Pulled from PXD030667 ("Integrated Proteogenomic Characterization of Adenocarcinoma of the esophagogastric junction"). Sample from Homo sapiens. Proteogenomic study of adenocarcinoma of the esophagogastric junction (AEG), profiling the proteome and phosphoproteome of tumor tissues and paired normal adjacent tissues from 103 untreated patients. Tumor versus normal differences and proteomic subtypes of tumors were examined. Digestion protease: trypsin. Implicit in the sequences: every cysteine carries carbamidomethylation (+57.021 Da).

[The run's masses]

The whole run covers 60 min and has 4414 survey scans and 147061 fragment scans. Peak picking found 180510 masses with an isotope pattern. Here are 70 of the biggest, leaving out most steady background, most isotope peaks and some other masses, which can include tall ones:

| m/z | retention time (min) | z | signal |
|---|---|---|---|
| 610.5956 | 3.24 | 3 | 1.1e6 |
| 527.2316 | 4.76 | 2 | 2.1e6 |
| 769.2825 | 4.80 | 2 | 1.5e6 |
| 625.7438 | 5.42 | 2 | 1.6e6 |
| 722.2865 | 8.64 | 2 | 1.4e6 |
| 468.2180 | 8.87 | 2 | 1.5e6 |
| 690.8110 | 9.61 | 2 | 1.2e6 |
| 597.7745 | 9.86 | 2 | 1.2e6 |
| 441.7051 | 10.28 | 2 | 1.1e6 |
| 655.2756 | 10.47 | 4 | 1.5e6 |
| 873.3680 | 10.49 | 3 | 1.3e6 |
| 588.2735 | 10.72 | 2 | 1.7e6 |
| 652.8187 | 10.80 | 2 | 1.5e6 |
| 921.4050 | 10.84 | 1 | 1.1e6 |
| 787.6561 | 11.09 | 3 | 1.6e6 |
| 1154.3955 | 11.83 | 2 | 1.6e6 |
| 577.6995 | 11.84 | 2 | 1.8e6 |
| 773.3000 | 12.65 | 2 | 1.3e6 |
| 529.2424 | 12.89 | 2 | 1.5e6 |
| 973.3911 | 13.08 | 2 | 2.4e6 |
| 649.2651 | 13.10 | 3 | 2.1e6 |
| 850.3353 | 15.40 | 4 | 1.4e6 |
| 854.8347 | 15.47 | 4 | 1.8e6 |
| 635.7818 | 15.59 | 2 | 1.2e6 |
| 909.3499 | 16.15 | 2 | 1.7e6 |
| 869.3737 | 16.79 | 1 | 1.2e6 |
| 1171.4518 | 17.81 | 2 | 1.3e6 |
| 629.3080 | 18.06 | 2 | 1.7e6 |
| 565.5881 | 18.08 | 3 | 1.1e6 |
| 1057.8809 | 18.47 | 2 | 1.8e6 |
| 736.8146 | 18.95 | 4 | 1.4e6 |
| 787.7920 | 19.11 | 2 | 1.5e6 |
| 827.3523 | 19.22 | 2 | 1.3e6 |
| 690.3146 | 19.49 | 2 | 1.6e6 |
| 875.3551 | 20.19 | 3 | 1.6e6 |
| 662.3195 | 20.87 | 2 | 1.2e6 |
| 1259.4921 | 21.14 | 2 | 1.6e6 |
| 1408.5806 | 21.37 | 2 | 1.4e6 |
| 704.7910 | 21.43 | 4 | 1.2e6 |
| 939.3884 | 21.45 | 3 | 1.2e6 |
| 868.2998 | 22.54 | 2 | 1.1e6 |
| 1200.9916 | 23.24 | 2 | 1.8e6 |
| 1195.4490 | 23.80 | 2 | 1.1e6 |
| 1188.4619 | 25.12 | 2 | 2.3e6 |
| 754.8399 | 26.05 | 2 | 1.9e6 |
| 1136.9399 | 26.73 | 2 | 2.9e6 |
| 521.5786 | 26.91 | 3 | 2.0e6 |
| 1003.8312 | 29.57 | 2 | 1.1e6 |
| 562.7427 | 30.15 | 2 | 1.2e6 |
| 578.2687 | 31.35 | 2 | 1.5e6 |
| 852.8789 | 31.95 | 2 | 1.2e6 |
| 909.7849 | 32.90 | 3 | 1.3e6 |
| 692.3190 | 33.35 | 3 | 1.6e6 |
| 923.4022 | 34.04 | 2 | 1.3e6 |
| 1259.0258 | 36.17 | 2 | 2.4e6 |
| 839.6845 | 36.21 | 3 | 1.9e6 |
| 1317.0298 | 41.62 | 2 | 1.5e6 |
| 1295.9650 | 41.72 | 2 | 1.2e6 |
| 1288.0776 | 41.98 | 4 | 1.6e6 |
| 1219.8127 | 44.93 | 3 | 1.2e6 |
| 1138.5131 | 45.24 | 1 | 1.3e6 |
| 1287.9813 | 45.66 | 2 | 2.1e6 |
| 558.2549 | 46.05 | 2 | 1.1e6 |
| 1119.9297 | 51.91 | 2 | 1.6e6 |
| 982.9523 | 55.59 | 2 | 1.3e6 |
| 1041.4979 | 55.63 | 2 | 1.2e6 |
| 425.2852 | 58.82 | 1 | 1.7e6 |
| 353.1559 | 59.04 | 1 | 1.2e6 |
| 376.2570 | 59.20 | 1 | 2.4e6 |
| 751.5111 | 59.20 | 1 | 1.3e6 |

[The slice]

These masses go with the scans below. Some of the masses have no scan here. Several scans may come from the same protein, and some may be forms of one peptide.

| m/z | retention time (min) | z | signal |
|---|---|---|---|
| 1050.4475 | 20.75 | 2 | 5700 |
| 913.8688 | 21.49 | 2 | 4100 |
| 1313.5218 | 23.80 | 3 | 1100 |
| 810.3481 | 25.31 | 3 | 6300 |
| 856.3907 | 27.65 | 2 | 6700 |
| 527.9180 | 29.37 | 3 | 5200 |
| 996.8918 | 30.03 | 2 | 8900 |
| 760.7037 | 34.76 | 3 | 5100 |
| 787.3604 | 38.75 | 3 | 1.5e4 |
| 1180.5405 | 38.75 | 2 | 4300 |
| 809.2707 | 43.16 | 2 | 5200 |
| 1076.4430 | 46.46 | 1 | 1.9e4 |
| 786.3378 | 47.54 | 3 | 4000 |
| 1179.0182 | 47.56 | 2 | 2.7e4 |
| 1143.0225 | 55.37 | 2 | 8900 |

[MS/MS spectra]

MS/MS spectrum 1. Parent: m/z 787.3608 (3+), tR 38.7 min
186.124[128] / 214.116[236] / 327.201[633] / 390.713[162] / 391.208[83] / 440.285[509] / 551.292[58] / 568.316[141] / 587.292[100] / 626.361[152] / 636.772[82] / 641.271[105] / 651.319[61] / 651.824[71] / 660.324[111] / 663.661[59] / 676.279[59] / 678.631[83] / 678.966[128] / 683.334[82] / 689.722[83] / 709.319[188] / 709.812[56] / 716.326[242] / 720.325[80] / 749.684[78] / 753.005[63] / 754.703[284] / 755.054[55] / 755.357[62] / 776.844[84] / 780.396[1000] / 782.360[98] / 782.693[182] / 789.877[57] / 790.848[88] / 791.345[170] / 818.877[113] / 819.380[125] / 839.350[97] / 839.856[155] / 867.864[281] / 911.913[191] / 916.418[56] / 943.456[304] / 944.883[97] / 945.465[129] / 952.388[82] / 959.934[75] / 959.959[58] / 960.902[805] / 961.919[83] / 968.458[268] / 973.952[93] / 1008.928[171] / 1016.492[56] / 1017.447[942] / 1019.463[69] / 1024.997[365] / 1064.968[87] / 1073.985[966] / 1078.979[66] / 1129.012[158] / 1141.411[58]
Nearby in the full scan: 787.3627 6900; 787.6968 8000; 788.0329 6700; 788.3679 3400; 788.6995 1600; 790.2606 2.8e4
Candidate sequences:
- NVIIWGNHSS[+79.9663]TQYPDVNHAK - weak
- NVIIWGNHS[+79.9663]STQYPDVNHAK - weak
- NVIIWGNHSST[+79.9663]QYPDVNHAK - very weak
Source protein: Malate dehydrogenase, cytoplasmic (MDH1, P40925)
Peak identities (top candidate): 568.32 y5; 683.33 y6; 780.40 y7; 943.46 y8; 839.35 y14^2; 867.86 y15^2; 960.90 y16^2; 1017.45 y17^2; 678.63 y17^3; 1073.99 y18^2; 716.33 y18^3; 214.12 b2; 327.20 b3; 440.29 b4; 626.36 b5; 709.32 b12^2; 790.85 b13^2; 551.29 y5-NH3; 818.88 y15-H3PO4^2; 911.91 y16-H3PO4^2; 952.39 y16-NH3^2; 968.46 y17-H3PO4^2; 1008.93 y17-NH3^2; 1025.00 y18-H3PO4^2; 1064.97 y18-H2O^2; 636.77 b11-NH3^2; 660.32 b12-H3PO4^2; 186.12 a2; 754.70 parent-H3PO4^3; 678.97 y17^3 M+1; 819.38 y15-H3PO4^2 M+1; 839.86 y14^2 M+1

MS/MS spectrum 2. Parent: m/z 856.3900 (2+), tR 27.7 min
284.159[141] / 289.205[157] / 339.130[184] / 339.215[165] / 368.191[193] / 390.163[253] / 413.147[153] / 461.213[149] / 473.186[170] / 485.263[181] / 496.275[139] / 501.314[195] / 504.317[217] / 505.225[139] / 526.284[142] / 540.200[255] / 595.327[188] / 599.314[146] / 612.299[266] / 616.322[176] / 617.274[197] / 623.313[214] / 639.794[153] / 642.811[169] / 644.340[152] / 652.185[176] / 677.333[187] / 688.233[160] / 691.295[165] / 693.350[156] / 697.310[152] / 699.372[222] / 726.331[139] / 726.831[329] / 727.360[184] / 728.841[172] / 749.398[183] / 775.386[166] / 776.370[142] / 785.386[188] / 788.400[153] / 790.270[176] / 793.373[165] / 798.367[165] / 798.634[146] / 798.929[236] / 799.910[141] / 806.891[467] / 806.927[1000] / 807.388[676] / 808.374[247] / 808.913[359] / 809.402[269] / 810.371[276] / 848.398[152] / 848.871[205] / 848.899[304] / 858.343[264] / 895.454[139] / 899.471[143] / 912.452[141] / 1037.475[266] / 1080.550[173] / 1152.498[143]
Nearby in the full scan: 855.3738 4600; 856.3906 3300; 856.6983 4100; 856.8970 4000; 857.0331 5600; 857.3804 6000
Candidate sequences:
- M[+15.9949]IEAVDNNLRPKS[+79.9663]E - very strong
Source protein: Anoctamin-6 (ANO6, Q4KMQ2)
Peak identities: 540.20 y4; 809.40 y6; 1037.48 y8; 1152.50 y9; 726.33 y12^2; 390.16 b3; 461.21 b4; 699.37 b12^2; 617.27 y10-H2O^2; 677.33 y12-H3PO4^2; 496.28 b5-CH4SO; 807.39 parent-H3PO4^2

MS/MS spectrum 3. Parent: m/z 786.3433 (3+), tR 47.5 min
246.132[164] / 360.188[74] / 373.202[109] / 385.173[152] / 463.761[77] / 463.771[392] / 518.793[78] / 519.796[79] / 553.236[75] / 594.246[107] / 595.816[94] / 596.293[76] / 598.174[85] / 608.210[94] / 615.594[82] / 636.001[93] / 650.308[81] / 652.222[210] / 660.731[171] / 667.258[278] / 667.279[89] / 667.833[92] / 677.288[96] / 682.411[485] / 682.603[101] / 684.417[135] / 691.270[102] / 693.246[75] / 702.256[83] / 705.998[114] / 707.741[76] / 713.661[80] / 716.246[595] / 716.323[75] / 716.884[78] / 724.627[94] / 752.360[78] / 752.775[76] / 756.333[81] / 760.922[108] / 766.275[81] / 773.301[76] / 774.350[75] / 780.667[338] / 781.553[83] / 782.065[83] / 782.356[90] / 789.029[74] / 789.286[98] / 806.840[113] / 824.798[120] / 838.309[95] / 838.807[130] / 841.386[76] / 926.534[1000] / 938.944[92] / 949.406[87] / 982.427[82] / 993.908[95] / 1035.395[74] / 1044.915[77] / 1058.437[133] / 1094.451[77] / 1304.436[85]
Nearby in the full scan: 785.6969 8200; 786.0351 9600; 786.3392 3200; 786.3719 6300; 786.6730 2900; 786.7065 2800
Candidate sequences:
- S[+79.9663]ESVDKCMDGNQPFPVLEPK - moderate
- SES[+79.9663]VDKCMDGNQPFPVLEPK - very weak
Source protein: Liprin-beta-2 (PPFIBP2, Q8ND30)
Peak identities (top candidate): 373.20 y3; 682.41 y6; 926.53 y8; 463.77 y8^2; 598.17 b5; 652.22 b11^2; 716.25 b12^2; 838.31 b14^2; 518.79 y9-H2O^2; 385.17 b4-H3PO4; 667.26 b12-H3PO4^2; 707.74 b12-NH3^2; 780.67 parent-NH3^3; 838.81 b14^2 M+1

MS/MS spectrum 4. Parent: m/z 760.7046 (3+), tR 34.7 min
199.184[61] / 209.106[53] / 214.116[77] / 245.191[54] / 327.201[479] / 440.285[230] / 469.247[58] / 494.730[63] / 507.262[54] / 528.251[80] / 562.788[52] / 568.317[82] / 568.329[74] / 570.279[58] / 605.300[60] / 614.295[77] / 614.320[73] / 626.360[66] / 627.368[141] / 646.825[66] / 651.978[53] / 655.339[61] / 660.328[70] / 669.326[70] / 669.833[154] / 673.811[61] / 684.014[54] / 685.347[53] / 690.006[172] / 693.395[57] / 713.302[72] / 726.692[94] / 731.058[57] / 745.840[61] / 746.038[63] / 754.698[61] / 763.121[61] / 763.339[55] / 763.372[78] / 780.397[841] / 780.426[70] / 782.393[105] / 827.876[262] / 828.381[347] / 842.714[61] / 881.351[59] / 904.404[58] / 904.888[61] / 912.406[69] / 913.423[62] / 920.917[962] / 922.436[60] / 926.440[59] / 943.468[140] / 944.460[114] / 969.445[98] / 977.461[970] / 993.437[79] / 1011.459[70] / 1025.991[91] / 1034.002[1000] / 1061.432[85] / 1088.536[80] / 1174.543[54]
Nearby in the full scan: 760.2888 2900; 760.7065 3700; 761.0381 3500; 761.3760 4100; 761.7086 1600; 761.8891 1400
Candidate sequences:
- NVIIWGNHSSTQYPDVNHAK - very strong
Source protein: Malate dehydrogenase, cytoplasmic (MDH1, P40925)
Peak identities: 469.25 y4; 568.32 y5; 780.40 y7; 943.47 y8; 673.81 y12^2; 827.88 y15^2; 920.92 y16^2; 977.46 y17^2; 651.98 y17^3; 1034.00 y18^2; 214.12 b2; 327.20 b3; 440.29 b4; 626.36 b5; 605.30 b11^2; 669.33 b12^2; 763.37 y7-NH3; 926.44 y8-NH3; 912.41 y16-NH3^2; 660.33 b12-H2O^2; 754.70 parent-H2O^3; 828.38 y15^2 M+1

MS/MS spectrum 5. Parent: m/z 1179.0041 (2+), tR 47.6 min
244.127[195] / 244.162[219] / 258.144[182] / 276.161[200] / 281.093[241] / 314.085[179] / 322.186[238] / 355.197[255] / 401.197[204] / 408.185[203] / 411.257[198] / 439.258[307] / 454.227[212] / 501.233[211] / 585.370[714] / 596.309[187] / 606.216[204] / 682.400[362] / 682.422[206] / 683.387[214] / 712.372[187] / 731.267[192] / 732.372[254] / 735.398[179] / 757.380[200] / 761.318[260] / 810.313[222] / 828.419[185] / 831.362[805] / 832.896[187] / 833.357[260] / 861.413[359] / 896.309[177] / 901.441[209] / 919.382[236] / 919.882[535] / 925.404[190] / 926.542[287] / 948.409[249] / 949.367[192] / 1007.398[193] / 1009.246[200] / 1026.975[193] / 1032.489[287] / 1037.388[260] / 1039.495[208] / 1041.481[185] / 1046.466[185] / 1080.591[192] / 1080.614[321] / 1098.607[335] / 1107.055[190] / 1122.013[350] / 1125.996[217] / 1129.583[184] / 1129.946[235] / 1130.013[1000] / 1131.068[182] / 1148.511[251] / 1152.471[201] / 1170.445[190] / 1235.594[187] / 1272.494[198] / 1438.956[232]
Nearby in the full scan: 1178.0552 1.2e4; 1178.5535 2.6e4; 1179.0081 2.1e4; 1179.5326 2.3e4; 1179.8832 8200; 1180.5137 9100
Candidate sequences:
- S[+79.9663]ESVDKCMDGNQPFPVLEPK - strong
Source protein: Liprin-beta-2 (PPFIBP2, Q8ND30)
Peak identities: 244.16 y2; 585.37 y5; 682.42 y6; 926.54 y8; 355.20 y3-H2O; 919.38 b8-H3PO4; 1130.01 parent-H3PO4^2

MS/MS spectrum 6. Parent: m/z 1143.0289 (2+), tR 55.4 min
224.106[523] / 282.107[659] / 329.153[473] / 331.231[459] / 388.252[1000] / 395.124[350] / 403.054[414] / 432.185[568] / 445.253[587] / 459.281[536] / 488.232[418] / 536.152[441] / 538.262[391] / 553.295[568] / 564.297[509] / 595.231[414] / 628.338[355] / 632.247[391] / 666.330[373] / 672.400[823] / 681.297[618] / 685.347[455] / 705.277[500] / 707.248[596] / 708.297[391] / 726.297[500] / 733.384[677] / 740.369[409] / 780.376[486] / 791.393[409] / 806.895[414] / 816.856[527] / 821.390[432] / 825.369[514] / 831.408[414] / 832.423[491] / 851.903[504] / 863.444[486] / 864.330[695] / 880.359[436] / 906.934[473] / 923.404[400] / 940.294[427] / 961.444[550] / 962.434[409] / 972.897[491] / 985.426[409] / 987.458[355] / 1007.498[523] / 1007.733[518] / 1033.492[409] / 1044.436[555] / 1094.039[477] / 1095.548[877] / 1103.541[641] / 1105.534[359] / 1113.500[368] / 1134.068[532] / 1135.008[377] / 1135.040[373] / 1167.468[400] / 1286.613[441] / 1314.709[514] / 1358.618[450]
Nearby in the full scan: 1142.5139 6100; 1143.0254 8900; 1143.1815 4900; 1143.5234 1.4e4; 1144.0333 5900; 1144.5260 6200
Candidate sequences:
- T[+79.9663]IGFQHFESEEDINVAALGK - very weak
- NHFSLFSAENEALDIS[+79.9663]VRR - very weak
- TIGFQHFES[+79.9663]EEDINVAALGK - very weak
Source protein: Stabilin-2 (STAB2, Q8WWQ8), if the peptide is right
Peak identities (top candidate): 388.25 y4; 672.40 y7; 821.39 y15-NH3^2; 987.46 y18-NH3^2; 666.33 b6-H3PO4; 1094.04 parent-H3PO4^2

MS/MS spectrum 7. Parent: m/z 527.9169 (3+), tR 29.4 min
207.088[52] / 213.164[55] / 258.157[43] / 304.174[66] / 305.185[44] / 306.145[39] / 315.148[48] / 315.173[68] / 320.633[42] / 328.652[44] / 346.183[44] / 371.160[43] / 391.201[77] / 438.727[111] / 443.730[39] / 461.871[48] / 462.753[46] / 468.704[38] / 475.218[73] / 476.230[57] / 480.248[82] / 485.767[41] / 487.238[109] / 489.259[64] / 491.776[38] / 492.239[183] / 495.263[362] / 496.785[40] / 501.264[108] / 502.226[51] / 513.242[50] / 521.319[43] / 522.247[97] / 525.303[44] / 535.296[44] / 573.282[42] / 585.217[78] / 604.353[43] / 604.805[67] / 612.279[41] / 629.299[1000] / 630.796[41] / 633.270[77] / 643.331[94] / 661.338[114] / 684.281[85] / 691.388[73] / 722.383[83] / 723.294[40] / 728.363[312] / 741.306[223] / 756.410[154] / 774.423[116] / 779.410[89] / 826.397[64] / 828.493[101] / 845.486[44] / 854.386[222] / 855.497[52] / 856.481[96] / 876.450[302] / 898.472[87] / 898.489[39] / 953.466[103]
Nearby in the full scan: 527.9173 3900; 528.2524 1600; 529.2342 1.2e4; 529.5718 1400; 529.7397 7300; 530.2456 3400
Candidate sequences:
- RFS[+79.9663]NVGLVHTSER - very strong
Source protein: SRC kinase signaling inhibitor 1 (SRCIN1, Q9C0H9)
Peak identities: 391.20 y3; 492.24 y4; 629.30 y5; 315.15 y5^2; 728.36 y6; 898.47 y8; 304.17 b2; 585.22 b4; 684.28 b5; 741.31 b6; 371.16 b6^2; 854.39 b7; 953.47 b8; 475.22 y4-NH3; 612.28 y5-NH3; 306.15 y5-H2O^2; 487.24 b4-H3PO4; 643.33 b6-H3PO4; 723.29 b6-H2O; 756.41 b7-H3PO4; 855.50 b8-H3PO4; 630.80 b11-H2O^2; 826.40 a7; 495.26 parent-H3PO4^3; 522.25 parent-NH3^3

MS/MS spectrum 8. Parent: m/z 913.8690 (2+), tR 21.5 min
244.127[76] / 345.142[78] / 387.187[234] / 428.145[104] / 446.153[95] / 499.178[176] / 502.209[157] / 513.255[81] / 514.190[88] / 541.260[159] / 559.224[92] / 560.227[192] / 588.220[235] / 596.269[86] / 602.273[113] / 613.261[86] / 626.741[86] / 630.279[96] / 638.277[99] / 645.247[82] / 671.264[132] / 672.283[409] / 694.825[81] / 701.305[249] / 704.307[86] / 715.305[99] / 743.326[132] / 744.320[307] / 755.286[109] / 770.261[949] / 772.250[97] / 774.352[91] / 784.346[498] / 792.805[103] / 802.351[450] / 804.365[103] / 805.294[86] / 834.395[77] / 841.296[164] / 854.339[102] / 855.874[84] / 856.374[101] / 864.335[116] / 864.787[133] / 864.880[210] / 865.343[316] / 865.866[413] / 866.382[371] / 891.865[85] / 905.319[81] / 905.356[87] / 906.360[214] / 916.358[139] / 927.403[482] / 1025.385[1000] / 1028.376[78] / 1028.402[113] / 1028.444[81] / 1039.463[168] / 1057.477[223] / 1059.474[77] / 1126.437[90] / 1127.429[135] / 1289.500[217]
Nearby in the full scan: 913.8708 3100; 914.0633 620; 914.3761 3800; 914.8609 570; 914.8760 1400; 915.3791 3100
Candidate sequences:
- IEGSN[+0.9840]GAATPSAPCGS[+79.9663]GGR - strong
Source protein: SRC kinase signaling inhibitor 1 (SRCIN1, Q9C0H9)
Peak identities: 770.26 y7; 841.30 y8; 1025.39 y10; 1126.44 y11; 792.81 y17^2; 387.19 b4; 502.21 b5; 559.22 b6; 630.28 b7; 701.31 b8; 802.35 b9; 1057.48 b12; 672.28 y7-H3PO4; 743.33 y8-H3PO4; 927.40 y10-H3PO4; 1028.44 y11-H3PO4; 715.31 y16-H3PO4^2; 755.29 y16-H2O^2; 784.35 b9-H2O; 1039.46 b12-H2O; 602.27 a7; 864.88 parent-H3PO4^2; 905.36 parent-NH3^2; 244.13 internal AAT

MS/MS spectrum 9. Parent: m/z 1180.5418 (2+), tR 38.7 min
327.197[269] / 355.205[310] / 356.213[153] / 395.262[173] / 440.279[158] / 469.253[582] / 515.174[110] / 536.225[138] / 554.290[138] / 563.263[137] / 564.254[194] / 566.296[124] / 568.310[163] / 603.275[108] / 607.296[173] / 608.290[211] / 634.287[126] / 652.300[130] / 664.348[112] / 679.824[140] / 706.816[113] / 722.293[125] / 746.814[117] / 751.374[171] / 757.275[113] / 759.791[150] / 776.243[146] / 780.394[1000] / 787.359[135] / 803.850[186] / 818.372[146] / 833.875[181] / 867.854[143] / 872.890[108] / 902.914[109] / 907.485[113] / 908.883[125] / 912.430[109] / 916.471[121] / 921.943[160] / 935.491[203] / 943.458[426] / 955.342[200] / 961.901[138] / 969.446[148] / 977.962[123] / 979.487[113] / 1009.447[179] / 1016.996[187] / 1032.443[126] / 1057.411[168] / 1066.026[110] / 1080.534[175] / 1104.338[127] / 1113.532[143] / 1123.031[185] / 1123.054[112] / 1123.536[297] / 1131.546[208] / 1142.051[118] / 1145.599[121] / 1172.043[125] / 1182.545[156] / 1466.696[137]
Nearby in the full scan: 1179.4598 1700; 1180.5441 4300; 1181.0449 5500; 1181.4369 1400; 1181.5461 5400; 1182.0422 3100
Candidate sequences:
- NVIIWGNHSS[+79.9663]TQYPDVNHAK - weak
- NVIIWGNHS[+79.9663]STQYPDVNHAK - very weak
- NVIIWGNHSST[+79.9663]QYPDVNHAK - very weak
Source protein: Malate dehydrogenase, cytoplasmic (MDH1, P40925)
Peak identities (top candidate): 355.21 y3; 469.25 y4; 568.31 y5; 780.39 y7; 943.46 y8; 867.85 y15^2; 1123.54 y19^2; 327.20 b3; 440.28 b4; 916.47 b8-H2O; 1131.55 parent-H3PO4^2; 1172.04 parent-NH3^2; 634.29 internal PDVNHA

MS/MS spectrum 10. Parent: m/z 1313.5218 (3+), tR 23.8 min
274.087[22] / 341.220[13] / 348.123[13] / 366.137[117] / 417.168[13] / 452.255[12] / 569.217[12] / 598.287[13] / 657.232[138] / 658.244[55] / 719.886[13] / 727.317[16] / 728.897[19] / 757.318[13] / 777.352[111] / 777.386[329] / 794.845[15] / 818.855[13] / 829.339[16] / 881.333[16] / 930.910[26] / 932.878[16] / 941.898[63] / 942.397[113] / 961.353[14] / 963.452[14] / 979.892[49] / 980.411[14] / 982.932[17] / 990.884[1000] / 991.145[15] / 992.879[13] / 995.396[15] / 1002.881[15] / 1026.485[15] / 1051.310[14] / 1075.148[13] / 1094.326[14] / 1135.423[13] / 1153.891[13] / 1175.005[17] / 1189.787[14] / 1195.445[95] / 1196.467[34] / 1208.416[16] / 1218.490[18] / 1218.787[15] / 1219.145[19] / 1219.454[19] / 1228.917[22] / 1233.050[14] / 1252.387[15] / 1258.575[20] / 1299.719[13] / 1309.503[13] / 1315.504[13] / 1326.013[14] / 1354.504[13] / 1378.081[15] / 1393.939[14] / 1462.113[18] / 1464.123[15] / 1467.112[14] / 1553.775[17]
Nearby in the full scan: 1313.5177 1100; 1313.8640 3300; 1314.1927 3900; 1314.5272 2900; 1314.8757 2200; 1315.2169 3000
Candidate sequences: unknown

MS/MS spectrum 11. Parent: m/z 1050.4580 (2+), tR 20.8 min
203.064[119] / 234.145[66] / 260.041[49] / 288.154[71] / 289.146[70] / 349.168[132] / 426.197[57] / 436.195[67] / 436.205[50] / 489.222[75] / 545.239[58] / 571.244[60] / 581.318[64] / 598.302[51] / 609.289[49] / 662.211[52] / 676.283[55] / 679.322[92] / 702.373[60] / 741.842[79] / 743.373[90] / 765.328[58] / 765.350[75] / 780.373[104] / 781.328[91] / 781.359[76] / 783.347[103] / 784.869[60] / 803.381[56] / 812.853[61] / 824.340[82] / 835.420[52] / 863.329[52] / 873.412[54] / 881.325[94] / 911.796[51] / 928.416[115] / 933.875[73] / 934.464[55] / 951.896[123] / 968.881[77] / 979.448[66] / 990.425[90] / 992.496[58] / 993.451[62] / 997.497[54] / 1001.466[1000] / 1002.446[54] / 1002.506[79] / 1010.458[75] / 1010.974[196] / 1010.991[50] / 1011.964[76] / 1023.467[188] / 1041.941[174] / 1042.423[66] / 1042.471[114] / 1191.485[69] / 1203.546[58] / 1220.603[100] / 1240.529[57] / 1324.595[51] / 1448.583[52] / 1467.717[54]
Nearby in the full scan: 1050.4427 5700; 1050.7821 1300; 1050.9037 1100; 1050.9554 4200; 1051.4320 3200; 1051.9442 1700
Candidate sequences:
- MRPNS[+79.9663]NTPVNETATASDSK - weak
- MRPNSNT[+79.9663]PVNETATASDSK - weak
Source protein: Zinc finger protein 609 (ZNF609, O15014)
Peak identities (top candidate): 234.15 y2; 349.17 y3; 436.21 y4; 679.32 y7; 780.37 y8; 1023.47 y10; 288.15 b2; 881.33 b7; 1191.49 b10; 933.88 b17^2; 489.22 y5-H2O; 783.35 b7-H3PO4; 863.33 b7-H2O; 824.34 b15-NH3^2; 928.42 b18-H3PO4^2; 968.88 b18-NH3^2; 1001.47 parent-H3PO4^2; 1041.94 parent-NH3^2; 203.06 internal SD

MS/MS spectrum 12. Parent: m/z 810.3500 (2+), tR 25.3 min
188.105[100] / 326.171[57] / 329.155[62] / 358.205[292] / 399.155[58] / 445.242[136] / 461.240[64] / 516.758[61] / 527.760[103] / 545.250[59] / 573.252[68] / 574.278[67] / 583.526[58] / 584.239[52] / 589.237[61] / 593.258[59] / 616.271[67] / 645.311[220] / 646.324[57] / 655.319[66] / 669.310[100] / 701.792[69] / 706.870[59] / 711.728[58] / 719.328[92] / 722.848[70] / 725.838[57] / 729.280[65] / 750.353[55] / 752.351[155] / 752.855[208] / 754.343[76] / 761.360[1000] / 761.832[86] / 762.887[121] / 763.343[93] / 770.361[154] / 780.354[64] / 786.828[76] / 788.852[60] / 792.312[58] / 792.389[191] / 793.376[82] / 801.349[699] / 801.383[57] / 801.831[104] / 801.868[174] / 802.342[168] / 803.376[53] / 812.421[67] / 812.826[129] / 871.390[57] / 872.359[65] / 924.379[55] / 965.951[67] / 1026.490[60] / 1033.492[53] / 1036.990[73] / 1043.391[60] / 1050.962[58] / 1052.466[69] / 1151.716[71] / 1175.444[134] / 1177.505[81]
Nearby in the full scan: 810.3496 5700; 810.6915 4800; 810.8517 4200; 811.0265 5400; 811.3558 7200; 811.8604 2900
Candidate sequences:
- KDSGS[+79.9663]SSVFAESPGGK - very weak
- KDSGSS[+79.9663]SVFAESPGGK - very weak
- KDSGSSS[+79.9663]VFAESPGGK - very weak
- KDS[+79.9663]GSSSVFAESPGGK - very weak
Source protein: SRC kinase signaling inhibitor 1 (SRCIN1, Q9C0H9)
Peak identities (top candidate): 358.21 y4; 445.24 y5; 574.28 y6; 645.31 y7; 792.39 y8; 1175.44 b11; 761.36 parent-H3PO4^2; 801.35 parent-H2O^2; 801.83 parent-NH3^2

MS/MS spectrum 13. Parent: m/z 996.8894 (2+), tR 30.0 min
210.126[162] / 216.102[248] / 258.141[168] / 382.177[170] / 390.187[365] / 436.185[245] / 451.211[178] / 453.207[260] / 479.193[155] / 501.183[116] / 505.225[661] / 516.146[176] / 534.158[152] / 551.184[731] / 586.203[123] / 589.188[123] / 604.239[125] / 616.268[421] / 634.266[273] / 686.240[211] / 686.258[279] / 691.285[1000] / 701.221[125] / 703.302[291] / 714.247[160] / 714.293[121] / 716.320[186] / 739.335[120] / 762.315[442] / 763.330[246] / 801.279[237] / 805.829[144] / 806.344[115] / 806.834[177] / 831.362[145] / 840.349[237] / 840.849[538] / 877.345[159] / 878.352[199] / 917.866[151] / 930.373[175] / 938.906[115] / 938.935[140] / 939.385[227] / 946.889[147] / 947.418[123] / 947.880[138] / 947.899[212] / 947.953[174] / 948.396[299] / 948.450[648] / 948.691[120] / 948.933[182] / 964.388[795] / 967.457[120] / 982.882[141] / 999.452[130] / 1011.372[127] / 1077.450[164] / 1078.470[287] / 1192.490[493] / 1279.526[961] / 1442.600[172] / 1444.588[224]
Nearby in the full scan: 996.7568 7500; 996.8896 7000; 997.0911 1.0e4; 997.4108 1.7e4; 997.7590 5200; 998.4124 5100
Candidate sequences:
- TNS[+79.9663]PAYSDISDAGEDGEGK - strong
Source protein: Zinc finger protein 609 (ZNF609, O15014)
Peak identities: 505.23 y5; 634.27 y6; 691.29 y7; 762.32 y8; 877.35 y9; 964.39 y10; 1077.45 y11; 1192.49 y12; 1279.53 y13; 1442.60 y14; 805.83 y16^2; 551.18 b5; 714.25 b6; 801.28 b7; 840.35 y17-H3PO4^2; 382.18 b4-H3PO4; 453.21 b5-H3PO4; 534.16 b5-NH3; 616.27 b6-H3PO4; 703.30 b7-H3PO4; 1011.37 b9-H2O; 947.90 parent-H3PO4^2; 948.40 parent-H3PO4^2 M+1

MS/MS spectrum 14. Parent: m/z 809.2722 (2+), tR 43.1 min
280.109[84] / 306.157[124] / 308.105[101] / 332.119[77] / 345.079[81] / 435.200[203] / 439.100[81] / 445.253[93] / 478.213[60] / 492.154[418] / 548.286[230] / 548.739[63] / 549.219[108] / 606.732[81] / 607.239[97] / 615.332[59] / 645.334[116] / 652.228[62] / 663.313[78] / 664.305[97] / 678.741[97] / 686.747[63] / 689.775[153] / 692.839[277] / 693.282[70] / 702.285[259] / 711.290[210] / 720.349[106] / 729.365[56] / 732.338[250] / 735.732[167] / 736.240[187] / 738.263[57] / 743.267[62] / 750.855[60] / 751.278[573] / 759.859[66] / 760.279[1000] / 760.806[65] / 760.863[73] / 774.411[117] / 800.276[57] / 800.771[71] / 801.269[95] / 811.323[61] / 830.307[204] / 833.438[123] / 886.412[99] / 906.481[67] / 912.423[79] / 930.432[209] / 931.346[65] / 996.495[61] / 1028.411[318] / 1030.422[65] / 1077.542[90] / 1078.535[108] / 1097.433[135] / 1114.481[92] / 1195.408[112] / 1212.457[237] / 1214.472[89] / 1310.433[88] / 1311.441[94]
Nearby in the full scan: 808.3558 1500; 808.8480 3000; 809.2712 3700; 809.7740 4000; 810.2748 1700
Candidate sequences:
- FCDS[+79.9663]PTS[+79.9663]DLEMR - very strong
Source protein: Zinc finger protein 609 (ZNF609, O15014)
Peak identities: 306.16 y2; 435.20 y3; 548.29 y4; 663.31 y5; 830.31 y6; 931.35 y7; 1028.41 y8; 1195.41 y9; 1310.43 y10; 735.73 y11^2; 308.11 b2; 732.34 y6-H3PO4; 930.43 y8-H3PO4; 1097.43 y9-H3PO4; 549.22 y9-H3PO4^2; 1212.46 y10-H3PO4; 606.73 y10-H3PO4^2; 686.75 y11-H3PO4^2; 492.15 b4-H3PO4; 280.11 a2; 760.28 parent-H3PO4^2; 800.28 parent-H2O^2; 607.24 y10-H3PO4^2 M+1; 736.24 y11^2 M+1; 800.77 parent-H2O^2 M+1; 801.27 parent-H2O^2 M+2; 1311.44 y10 M+1

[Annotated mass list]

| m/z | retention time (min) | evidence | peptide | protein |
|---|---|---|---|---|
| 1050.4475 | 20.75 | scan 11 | MRPNS[+79.9663]NTPVNETATASDSK (site uncertain) | ZNF609 |
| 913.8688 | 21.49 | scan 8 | IEGSN[+0.9840]GAATPSAPCGS[+79.9663]GGR | SRCIN1 |
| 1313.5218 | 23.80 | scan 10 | unlabelled | - |
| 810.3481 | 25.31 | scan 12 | KDSGS[+79.9663]SSVFAESPGGK (site uncertain) | SRCIN1 |
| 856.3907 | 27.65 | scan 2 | M[+15.9949]IEAVDNNLRPKS[+79.9663]E | ANO6 |
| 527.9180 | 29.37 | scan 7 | RFS[+79.9663]NVGLVHTSER | SRCIN1 |
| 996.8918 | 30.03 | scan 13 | TNS[+79.9663]PAYSDISDAGEDGEGK | ZNF609 |
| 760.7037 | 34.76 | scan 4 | NVIIWGNHSSTQYPDVNHAK | MDH1 |
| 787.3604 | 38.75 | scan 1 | NVIIWGNHSS[+79.9663]TQYPDVNHAK (site uncertain) | MDH1 |
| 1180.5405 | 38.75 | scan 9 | NVIIWGNHSS[+79.9663]TQYPDVNHAK (site uncertain) | MDH1 |
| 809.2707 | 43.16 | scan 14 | FCDS[+79.9663]PTS[+79.9663]DLEMR | ZNF609 |
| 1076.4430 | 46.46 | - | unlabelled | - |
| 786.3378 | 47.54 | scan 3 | S[+79.9663]ESVDKCMDGNQPFPVLEPK (site uncertain) | PPFIBP2 |
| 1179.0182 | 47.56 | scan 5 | S[+79.9663]ESVDKCMDGNQPFPVLEPK | PPFIBP2 |
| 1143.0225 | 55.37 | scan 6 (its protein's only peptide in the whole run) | T[+79.9663]IGFQHFESEEDINVAALGK (only a guess) | STAB2, if the peptide is right (rests on one peptide) |

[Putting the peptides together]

- Scans 7, 8 and 12: 3 peptides of SRC kinase signaling inhibitor 1 (SRCIN1, Q9C0H9). These scans cover residues 43-55, 511-526 and 601-619 of its 1183 residues.
- Scans 11, 13 and 14: 3 peptides of Zinc finger protein 609 (ZNF609, O15014). These scans cover residues 355-366, 375-393 and 840-858 of its 1411 residues.